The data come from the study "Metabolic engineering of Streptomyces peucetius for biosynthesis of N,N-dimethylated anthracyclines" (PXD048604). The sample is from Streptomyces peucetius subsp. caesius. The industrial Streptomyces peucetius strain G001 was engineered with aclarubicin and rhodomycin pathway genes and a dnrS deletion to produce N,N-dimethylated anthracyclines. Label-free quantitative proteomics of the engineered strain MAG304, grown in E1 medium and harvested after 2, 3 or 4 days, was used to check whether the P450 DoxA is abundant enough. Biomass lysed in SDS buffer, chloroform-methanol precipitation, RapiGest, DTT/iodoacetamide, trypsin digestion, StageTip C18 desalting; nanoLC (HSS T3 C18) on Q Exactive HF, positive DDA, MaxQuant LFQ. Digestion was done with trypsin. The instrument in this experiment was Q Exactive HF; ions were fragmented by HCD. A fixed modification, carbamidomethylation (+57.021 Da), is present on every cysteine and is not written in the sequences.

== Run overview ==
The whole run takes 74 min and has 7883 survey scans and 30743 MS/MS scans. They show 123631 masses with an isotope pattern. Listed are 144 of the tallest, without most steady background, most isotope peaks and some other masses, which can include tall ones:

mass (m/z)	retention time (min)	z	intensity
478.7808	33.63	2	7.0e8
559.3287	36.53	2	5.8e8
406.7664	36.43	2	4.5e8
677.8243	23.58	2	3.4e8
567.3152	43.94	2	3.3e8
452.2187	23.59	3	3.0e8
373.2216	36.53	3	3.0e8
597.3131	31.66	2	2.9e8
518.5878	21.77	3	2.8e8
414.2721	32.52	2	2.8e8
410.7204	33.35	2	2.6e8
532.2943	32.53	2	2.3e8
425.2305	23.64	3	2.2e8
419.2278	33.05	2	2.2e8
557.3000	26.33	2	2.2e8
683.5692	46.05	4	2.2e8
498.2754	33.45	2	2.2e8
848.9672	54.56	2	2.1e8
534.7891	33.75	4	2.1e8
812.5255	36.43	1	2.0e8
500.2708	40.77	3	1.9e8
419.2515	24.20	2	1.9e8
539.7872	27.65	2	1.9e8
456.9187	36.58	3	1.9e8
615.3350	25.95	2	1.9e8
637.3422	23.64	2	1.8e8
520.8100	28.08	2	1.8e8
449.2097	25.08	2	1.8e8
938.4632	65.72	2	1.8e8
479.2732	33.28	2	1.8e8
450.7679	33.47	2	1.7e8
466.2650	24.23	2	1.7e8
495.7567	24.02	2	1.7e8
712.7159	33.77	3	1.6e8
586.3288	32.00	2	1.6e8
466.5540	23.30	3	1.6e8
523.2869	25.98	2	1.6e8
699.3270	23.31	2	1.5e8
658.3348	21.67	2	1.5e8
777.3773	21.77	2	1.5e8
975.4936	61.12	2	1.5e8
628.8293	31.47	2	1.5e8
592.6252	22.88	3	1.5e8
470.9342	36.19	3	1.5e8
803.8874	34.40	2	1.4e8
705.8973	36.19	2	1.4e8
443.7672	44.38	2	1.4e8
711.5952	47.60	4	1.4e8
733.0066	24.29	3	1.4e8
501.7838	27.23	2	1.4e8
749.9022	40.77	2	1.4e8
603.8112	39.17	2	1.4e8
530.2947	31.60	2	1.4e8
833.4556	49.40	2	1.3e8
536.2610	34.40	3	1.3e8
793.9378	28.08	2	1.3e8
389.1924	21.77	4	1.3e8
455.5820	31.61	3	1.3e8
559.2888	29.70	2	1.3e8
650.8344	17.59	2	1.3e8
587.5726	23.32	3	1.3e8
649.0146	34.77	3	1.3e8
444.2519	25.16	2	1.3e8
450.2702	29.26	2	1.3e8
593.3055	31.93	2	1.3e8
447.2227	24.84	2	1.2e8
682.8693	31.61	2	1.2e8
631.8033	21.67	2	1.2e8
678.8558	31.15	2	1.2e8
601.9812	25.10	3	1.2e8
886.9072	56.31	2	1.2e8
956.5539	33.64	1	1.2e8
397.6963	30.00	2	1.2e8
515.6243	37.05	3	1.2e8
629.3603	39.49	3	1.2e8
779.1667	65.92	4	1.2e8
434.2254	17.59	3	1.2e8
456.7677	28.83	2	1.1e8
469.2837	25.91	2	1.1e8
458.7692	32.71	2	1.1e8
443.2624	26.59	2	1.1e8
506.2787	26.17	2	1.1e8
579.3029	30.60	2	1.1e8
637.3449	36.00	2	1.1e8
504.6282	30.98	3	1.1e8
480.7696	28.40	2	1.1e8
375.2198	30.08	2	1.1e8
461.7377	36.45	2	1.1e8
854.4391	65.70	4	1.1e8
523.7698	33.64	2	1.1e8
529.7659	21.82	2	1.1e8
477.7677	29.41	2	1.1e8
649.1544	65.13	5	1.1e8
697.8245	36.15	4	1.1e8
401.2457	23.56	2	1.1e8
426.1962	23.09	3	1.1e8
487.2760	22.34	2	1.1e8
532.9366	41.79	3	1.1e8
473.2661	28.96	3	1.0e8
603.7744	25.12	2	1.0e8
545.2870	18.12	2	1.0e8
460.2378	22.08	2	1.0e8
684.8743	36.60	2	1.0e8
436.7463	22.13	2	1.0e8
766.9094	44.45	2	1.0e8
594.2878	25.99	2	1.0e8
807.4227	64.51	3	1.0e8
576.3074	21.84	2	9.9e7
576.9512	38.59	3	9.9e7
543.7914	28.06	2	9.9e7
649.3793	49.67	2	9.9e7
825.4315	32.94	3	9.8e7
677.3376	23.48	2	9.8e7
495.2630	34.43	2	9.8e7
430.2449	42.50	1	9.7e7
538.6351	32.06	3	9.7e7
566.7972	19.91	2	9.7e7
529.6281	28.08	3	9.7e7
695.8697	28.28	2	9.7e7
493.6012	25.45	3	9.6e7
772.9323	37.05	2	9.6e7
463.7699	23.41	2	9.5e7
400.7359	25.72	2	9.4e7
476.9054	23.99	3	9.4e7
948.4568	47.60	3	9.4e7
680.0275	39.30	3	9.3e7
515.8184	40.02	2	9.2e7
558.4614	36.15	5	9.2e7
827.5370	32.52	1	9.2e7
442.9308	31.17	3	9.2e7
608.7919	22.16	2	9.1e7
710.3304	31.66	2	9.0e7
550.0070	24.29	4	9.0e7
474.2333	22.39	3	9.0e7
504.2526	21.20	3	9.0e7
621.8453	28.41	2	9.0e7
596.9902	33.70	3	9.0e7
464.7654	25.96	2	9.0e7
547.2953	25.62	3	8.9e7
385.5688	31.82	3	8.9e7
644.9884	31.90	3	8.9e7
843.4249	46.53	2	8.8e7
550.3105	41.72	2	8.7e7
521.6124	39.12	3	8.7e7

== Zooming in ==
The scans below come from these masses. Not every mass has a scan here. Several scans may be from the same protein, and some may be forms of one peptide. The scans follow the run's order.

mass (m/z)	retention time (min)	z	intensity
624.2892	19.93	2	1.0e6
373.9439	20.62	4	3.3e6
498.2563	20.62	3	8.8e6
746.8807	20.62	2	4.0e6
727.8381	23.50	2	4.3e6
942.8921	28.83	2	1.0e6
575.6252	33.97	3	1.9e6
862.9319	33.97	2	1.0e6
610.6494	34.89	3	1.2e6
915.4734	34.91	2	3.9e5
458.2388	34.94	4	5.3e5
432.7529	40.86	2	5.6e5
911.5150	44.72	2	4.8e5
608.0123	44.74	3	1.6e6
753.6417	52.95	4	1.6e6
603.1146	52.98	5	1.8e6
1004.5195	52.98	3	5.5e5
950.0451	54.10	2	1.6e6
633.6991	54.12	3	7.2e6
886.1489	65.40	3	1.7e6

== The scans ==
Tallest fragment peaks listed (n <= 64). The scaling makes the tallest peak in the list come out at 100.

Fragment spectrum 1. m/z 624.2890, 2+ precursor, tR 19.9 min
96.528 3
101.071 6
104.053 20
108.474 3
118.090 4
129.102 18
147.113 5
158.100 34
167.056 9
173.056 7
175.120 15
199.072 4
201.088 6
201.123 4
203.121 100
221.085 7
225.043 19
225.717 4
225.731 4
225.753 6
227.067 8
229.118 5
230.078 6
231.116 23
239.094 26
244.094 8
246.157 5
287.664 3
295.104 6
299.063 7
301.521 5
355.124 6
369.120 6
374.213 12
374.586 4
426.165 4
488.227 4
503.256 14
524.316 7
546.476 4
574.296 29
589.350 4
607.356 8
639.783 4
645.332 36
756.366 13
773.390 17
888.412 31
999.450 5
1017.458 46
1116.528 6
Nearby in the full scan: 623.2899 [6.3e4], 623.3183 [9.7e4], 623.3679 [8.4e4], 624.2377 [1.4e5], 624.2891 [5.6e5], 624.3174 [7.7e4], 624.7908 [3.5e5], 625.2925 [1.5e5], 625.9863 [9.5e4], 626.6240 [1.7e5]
Sequence: MVEDQAAEQAR
Match probability: 99%
What each peak is: y1 = 175.120; y2 = 246.157; y3 = 374.213; y4 = 503.256; y5 = 574.296; y6 = 645.332; y7 = 773.390; y8 = 888.412; y9 = 1017.458; y10 = 1116.528; b2 = 231.116; y7-NH3 = 756.366; y9-H2O = 999.450; a2 = 203.121; internal-AE = 201.088; internal-VE-CO = 201.123; internal-VE = 229.118; internal-DQ = 244.094; imm. Q = 101.071; imm. M = 104.053

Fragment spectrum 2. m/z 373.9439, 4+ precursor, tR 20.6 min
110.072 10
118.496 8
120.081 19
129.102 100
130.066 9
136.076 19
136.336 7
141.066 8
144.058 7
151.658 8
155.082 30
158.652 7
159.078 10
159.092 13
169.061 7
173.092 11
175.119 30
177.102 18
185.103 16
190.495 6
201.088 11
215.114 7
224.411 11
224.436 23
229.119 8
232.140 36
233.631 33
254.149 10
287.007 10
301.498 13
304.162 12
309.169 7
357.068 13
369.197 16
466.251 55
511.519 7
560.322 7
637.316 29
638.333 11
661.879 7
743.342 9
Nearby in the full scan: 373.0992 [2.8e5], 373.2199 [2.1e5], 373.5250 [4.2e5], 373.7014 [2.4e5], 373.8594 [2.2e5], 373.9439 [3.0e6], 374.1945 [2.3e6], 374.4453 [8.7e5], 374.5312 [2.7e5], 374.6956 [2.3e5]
Sequence: EAVKLDAEGNPHGR
Match probability: 90%
What each peak is: y1 = 175.119; y2 = 232.140; y3 = 369.197; y3^2+ = 185.103; y4 = 466.251; y4^2+ = 233.631; y6 = 637.316; b2 = 201.088; y2-NH3 = 215.114; y12-NH3^2+ = 638.333; a2 = 173.092; imm. H = 110.072

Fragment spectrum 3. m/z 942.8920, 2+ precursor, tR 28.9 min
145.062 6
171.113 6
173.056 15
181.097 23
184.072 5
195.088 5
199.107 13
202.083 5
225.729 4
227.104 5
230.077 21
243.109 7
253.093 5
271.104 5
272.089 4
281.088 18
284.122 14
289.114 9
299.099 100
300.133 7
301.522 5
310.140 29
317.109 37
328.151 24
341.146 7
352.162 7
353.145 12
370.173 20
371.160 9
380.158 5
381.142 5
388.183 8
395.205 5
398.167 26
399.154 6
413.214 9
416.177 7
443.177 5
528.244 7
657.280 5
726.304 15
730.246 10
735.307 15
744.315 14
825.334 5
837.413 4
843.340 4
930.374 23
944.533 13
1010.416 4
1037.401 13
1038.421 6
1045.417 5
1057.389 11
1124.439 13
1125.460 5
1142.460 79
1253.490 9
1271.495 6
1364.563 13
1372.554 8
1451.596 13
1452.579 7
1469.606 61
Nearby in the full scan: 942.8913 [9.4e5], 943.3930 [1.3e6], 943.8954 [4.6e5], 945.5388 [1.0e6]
Sequence: DGGSVPTEPDGESEDLGHS
Match probability: 99%
What each peak is: y2 = 243.109; y3 = 300.133; y4 = 413.214; y5 = 528.244; y6 = 657.280; y7 = 744.315; y9 = 930.374; y10 = 1045.417; y11 = 1142.460; y12 = 1271.495; y13 = 1372.554; y14 = 1469.606; y14^2+ = 735.307; b2 = 173.056; b3 = 230.077; b4 = 317.109; b5 = 416.177; y4-H2O = 395.205; y7-H2O = 726.304; y11-H2O = 1124.439; y12-H2O = 1253.490; y14-H2O = 1451.596; b4-H2O = 299.099; b5-H2O = 398.167; a2 = 145.062; a3 = 202.083; a4 = 289.114; a5 = 388.183; internal-LG = 171.113; internal-PT-H2O = 181.097; internal-GH = 195.088; internal-PT = 199.107; internal-EP = 227.104; internal-PTE-H2O = 310.140; internal-PTE = 328.151; internal-EPDG = 399.154; internal-TEPD = 443.177

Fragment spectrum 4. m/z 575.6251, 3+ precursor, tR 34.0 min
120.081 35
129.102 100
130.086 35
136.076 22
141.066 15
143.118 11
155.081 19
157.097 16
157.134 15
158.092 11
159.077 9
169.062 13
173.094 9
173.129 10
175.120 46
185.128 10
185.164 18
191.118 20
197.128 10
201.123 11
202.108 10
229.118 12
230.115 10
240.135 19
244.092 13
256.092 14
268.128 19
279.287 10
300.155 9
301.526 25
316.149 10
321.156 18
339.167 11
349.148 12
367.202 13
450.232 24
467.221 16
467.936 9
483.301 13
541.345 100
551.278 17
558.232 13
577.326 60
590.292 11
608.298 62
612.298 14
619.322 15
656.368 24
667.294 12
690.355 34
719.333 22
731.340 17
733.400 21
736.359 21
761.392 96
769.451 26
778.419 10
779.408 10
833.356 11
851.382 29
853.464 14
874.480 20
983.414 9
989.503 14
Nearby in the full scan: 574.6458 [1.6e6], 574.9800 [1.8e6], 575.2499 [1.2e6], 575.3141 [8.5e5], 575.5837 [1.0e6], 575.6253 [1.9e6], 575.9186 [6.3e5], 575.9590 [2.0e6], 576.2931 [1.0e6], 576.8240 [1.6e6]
Sequence: TDRFVAAIDQGTTSSR
Match probability: 99%
What each peak is: y1 = 175.120; y4 = 450.232; y5 = 551.278; y6 = 608.298; y7 = 736.359; y8 = 851.382; b5 = 619.322; b6 = 690.355; b7 = 761.392; b8 = 874.480; b9 = 989.503; y1-NH3 = 158.092; y6-H2O = 590.292; y7-NH3 = 719.333; a7 = 733.400; internal-AID = 300.155; imm. F = 120.081

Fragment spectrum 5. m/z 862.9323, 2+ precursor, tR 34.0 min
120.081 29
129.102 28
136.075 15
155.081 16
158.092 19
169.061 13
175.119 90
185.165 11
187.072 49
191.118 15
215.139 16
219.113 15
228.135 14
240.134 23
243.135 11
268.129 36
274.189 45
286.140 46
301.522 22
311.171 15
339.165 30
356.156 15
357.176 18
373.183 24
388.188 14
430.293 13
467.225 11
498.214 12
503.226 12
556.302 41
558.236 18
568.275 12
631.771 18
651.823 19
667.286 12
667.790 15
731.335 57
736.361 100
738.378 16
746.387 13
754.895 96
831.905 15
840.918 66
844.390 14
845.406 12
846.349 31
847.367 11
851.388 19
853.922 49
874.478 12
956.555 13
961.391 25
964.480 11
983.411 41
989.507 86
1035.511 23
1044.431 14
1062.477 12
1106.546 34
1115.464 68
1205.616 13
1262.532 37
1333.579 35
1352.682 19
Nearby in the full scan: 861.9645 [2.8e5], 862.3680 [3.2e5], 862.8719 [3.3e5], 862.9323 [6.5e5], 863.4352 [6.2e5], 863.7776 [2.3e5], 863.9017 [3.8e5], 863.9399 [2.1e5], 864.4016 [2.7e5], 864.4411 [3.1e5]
The same neutral mass as scan 4, at another charge and at about the same time. Shared peaks include scan 4's b8, b9, y1, y7 and y8.
Sequence: TDRFVAAIDQGTTSSR
Match probability: 99%
What each peak is: y1 = 175.119; y7 = 736.361; y8 = 851.388; y9 = 964.480; y10 = 1035.511; y11 = 1106.546; y12 = 1205.616; y13 = 1352.682; y14^2+ = 754.895; b3 = 373.183; b8 = 874.478; b9 = 989.507; y1-NH3 = 158.092; y14-NH3^2+ = 746.387; b3-NH3 = 356.156; b4-NH3 = 503.226; parent-H2O^2+ = 853.922; internal-IDQ = 357.176; imm. F = 120.081

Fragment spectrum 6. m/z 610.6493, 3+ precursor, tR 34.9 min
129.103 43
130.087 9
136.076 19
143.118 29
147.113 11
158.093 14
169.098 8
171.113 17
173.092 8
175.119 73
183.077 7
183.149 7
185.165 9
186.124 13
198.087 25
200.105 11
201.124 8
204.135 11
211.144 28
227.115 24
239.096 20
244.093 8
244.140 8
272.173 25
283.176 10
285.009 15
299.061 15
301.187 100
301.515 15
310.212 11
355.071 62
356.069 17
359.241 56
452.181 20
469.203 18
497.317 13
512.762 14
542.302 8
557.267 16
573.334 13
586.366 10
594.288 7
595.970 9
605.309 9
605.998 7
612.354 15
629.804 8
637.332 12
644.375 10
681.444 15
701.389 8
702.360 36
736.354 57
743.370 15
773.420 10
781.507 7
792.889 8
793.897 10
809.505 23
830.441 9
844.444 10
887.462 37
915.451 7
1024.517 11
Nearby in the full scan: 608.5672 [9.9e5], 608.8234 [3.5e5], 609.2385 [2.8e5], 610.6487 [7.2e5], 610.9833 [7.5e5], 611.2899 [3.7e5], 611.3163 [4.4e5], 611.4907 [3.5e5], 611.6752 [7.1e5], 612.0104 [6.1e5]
Sequence: SRTPDRLCAEAVDLAR
Match probability: 99%
What each peak is: y1 = 175.119; y3 = 359.241; y5 = 573.334; y6 = 644.375; y7 = 773.420; y8 = 844.444; y11^2+ = 637.332; y13^2+ = 743.370; y14^2+ = 793.897; b2 = 244.140; b5 = 557.267; b13^2+ = 736.354; b14^2+ = 792.889; y1-NH3 = 158.093; b2-NH3 = 227.115

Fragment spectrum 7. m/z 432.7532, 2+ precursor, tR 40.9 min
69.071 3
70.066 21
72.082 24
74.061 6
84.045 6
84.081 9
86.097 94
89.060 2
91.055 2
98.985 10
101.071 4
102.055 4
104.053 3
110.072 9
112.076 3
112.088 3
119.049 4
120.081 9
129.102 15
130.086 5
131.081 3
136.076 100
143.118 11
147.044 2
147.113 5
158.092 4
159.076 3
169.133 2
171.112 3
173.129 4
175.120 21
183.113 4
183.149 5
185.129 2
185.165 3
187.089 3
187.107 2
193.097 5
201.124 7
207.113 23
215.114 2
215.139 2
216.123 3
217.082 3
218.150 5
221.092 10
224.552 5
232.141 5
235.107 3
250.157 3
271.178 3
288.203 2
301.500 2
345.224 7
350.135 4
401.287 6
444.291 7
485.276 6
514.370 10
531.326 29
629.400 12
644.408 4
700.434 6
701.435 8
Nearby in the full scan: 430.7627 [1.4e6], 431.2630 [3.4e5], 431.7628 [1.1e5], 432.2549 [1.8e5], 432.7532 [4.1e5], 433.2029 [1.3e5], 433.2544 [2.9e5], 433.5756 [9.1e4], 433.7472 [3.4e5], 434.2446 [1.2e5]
Sequence: YGISVLGR
Match probability: 99%
What each peak is: y1 = 175.120; y2 = 232.141; y3 = 345.224; y4 = 444.291; y5 = 531.326; y6 = 644.408; y7 = 701.435; b2 = 221.092; y1-NH3 = 158.092; y2-NH3 = 215.114; a2 = 193.097; internal-GI-CO = 143.118; internal-GI = 171.112; internal-IS-CO = 173.129; internal-IS-H2O = 183.113; internal-SV = 187.107; internal-IS = 201.124; imm. V = 72.082; imm. L/I = 86.097; imm. R-NH3 = 112.088; imm. Y = 136.076

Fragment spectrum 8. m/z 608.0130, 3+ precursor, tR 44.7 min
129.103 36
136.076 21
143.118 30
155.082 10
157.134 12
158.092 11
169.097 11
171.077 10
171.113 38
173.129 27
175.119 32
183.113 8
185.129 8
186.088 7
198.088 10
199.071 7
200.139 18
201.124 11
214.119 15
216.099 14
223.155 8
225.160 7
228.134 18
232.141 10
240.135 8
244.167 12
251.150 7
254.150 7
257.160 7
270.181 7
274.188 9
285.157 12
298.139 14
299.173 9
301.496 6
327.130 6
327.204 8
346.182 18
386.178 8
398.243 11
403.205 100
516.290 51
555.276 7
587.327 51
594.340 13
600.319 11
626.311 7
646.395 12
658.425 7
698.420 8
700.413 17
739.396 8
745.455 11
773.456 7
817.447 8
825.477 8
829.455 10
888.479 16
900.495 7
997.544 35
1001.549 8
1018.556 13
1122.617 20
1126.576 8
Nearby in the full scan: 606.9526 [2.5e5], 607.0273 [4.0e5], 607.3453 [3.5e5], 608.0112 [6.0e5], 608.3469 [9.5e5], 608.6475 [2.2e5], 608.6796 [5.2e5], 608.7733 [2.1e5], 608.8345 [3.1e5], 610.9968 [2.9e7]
Sequence: VAVNLAKEPAEIALGGGGR
Match probability: 99%
What each peak is: y1 = 175.119; y2 = 232.141; y4 = 346.182; y5 = 403.205; y6 = 516.290; y7 = 587.327; y8 = 700.413; y9 = 829.455; y10 = 900.495; y11 = 997.544; b2 = 171.113; b3 = 270.181; b8 = 825.477; b11 = 1122.617; y1-NH3 = 158.092; y5-NH3 = 386.178; a2 = 143.118; internal-LA-CO = 157.134; internal-PA = 169.097; internal-LA = 185.129; internal-AK = 200.139; internal-VN = 214.119; internal-NL = 228.134; internal-AVN = 285.157; internal-EPA = 298.139; internal-NLA = 299.173; internal-VNL = 327.204; internal-AVNL = 398.243

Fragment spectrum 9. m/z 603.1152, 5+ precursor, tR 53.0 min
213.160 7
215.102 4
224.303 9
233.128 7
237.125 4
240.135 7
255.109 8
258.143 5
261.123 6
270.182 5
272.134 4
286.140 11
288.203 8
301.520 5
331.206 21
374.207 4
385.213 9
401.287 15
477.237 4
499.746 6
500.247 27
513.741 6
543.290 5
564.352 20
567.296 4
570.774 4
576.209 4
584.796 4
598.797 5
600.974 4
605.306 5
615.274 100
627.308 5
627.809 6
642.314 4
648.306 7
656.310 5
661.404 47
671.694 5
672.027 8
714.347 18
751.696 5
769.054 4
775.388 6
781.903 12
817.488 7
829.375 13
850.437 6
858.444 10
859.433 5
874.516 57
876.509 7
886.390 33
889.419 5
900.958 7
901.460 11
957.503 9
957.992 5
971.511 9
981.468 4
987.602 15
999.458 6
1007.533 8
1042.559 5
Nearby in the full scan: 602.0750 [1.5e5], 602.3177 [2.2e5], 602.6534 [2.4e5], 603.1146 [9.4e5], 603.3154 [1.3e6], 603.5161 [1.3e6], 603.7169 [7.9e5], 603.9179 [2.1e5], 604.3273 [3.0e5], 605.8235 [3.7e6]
Sequence: DRLDDVDGIVLTHGHEDHIGGVPYLLR
Match probability: 99%
What each peak is: y2 = 288.203; y3 = 401.287; y4 = 564.352; y5 = 661.404; y5^2+ = 331.206; y7 = 817.488; y8 = 874.516; y9 = 987.602; y14^2+ = 781.903; y15^2+ = 850.437; y15^3+ = 567.296; y16^2+ = 900.958; y16^3+ = 600.974; y17^2+ = 957.503; y18^3+ = 671.694; b2 = 272.134; b3 = 385.213; b4 = 500.247; b5 = 615.274; b6 = 714.347; b7 = 829.375; b8 = 886.390; b2-NH3 = 255.109; b9-H2O = 981.468; internal-IV = 213.160; internal-DV = 215.102; internal-PY-CO = 233.128; internal-PY = 261.123; internal-GIV = 270.182; internal-DGI = 286.140; internal-PYL = 374.207; y18^3+ 13C = 672.027; y16^2+ 13C = 901.460

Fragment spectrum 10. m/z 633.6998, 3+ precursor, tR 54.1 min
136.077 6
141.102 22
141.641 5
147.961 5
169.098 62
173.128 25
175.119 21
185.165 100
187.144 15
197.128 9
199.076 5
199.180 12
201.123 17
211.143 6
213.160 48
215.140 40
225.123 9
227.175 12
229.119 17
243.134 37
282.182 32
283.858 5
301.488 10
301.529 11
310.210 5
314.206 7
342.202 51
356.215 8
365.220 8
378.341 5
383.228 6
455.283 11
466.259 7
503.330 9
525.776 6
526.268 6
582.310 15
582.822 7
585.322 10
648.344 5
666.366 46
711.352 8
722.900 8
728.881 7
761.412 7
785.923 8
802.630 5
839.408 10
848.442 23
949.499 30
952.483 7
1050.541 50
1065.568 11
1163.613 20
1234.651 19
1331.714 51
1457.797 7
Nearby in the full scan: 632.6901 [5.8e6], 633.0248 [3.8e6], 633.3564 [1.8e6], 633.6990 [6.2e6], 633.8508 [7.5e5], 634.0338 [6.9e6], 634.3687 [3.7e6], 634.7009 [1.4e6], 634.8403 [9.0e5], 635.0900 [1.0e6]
Sequence: LVELIPALTTSEETVKR
Match probability: 99%
What each peak is: y1 = 175.119; y4 = 503.330; y6 = 761.412; y7 = 848.442; y8 = 949.499; y9 = 1050.541; y9^2+ = 525.776; y10 = 1163.613; y10^2+ = 582.310; y11 = 1234.651; y12 = 1331.714; y12^2+ = 666.366; y13^2+ = 722.900; b2 = 213.160; b3 = 342.202; b4 = 455.283; a2 = 185.165; a3 = 314.206; internal-PA-CO = 141.102; internal-PA = 169.098; internal-TV-CO = 173.128; internal-LT-CO = 187.144; internal-LT-H2O = 197.128; internal-LI-CO = 199.180; internal-TV = 201.123; internal-IP = 211.143; internal-LT = 215.140; internal-EL-H2O = 225.123; internal-LI = 227.175; internal-VE = 229.119; internal-EL = 243.134; internal-IPA = 282.182; internal-ELI = 356.215; internal-PALT = 383.228

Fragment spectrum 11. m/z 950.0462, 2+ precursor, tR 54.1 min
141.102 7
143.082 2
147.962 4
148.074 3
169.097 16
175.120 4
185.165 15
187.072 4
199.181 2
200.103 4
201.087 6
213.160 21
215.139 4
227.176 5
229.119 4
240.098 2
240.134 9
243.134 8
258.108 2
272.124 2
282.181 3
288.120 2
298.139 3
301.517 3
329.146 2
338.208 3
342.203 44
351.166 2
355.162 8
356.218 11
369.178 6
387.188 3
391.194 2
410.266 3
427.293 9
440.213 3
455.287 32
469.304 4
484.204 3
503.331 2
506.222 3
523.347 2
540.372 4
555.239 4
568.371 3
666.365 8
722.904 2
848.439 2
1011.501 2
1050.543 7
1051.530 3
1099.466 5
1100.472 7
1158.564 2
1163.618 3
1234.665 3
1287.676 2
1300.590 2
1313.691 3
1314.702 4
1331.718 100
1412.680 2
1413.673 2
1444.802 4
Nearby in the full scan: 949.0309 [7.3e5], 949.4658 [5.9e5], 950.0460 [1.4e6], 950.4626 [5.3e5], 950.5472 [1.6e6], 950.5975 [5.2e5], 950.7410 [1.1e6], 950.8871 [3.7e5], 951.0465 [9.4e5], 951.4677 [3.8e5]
The same neutral mass as scan 10, in a different charge state and at about the same time. Recurring here: scan 10's y1, y4, y9, y10, y11, y12, y12^2+ and y13^2+.
Sequence: LVELIPALTTSEETVKR
Match probability: 99%
What each peak is: y1 = 175.120; y4 = 503.331; y9 = 1050.543; y10 = 1163.618; y11 = 1234.665; y12 = 1331.718; y12^2+ = 666.365; y13 = 1444.802; y13^2+ = 722.904; b2 = 213.160; b3 = 342.203; b4 = 455.287; b5 = 568.371; y12-NH3 = 1314.702; a2 = 185.165; a4 = 427.293; a5 = 540.372; internal-PA-CO = 141.102; internal-PA = 169.097; internal-LI-CO = 199.181; internal-LT = 215.139; internal-LI = 227.176; internal-VE = 229.119; internal-EL = 243.134; internal-IPA = 282.181; internal-ELI-H2O = 338.208; internal-ELI = 356.218

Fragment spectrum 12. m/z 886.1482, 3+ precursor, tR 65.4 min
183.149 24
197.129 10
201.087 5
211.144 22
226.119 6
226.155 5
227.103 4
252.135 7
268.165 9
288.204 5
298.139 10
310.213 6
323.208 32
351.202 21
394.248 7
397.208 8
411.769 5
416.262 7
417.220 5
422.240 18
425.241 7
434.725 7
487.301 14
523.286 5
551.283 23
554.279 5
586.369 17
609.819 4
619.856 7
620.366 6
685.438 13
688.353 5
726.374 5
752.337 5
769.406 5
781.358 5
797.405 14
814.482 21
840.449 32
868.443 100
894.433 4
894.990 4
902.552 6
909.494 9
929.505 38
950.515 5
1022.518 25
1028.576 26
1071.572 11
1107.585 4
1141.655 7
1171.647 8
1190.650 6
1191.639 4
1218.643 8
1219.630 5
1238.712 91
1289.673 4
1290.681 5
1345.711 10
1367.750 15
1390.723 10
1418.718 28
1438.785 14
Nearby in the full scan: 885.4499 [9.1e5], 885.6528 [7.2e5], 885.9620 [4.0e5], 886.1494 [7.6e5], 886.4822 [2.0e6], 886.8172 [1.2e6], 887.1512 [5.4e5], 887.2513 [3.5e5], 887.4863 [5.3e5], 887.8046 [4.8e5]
Sequence: RPTWNAAAPGPVAEPLVDEVVAQLR
Match probability: 99%
What each peak is: y2 = 288.204; y3 = 416.262; y4 = 487.301; y5 = 586.369; y6 = 685.438; y7 = 814.482; y8 = 929.505; y9 = 1028.576; y10 = 1141.655; y11 = 1238.712; y11^2+ = 619.856; y12 = 1367.750; y13 = 1438.785; y17^2+ = 894.990; b6 = 726.374; b7 = 797.405; b8 = 868.443; b8^2+ = 434.725; b10 = 1022.518; b12 = 1218.643; b12^2+ = 609.819; b13 = 1289.673; b14 = 1418.718; b4-H2O = 523.286; b11-H2O^2+ = 551.283; a7 = 769.406; a8 = 840.449; a12 = 1190.650; a14 = 1390.723; internal-PL-CO = 183.149; internal-PV = 197.129; internal-AE = 201.087; internal-PL = 211.144; internal-APG = 226.119; internal-EP = 227.103; internal-PGP = 252.135; internal-PVA = 268.165; internal-AEP = 298.139; internal-PLV = 310.213; internal-PGPV = 351.202; internal-PVAE = 397.208; internal-PGPVA = 422.240; internal-PLVD = 425.241; internal-PLVDE = 554.279; b13 13C = 1290.681

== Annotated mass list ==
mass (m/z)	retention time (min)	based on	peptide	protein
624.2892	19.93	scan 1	MVEDQAAEQAR	-
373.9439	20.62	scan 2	EAVKLDAEGNPHGR	-
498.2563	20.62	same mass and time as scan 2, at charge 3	EAVKLDAEGNPHGR	-
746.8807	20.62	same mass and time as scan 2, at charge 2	EAVKLDAEGNPHGR	-
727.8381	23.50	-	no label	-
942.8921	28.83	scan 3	DGGSVPTEPDGESEDLGHS	DUF3027 domain-containing protein (A0ABY6I785)
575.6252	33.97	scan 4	TDRFVAAIDQGTTSSR	-
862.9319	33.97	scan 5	TDRFVAAIDQGTTSSR	-
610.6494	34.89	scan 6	SRTPDRLCAEAVDLAR	DUF3027 domain-containing protein (A0ABY6I785)
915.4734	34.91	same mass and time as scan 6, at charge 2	SRTPDRLCAEAVDLAR	DUF3027 domain-containing protein (A0ABY6I785)
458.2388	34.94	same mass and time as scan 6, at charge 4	SRTPDRLCAEAVDLAR	DUF3027 domain-containing protein (A0ABY6I785)
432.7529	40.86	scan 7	YGISVLGR	-
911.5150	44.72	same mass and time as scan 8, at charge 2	VAVNLAKEPAEIALGGGGR	-
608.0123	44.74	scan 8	VAVNLAKEPAEIALGGGGR	-
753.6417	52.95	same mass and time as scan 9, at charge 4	DRLDDVDGIVLTHGHEDHIGGVPYLLR	-
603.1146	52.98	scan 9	DRLDDVDGIVLTHGHEDHIGGVPYLLR	-
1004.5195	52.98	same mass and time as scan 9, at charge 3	DRLDDVDGIVLTHGHEDHIGGVPYLLR	-
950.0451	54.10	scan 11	LVELIPALTTSEETVKR	-
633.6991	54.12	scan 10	LVELIPALTTSEETVKR	-
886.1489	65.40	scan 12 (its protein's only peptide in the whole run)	RPTWNAAAPGPVAEPLVDEVVAQLR	dtd (rests on one peptide)

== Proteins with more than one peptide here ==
- Scans 3 and 6: 2 peptides of DUF3027 domain-containing protein (OGH68_16160, A0ABY6I785). These scans cover residues 7-22 and 295-313 of its 313 residues.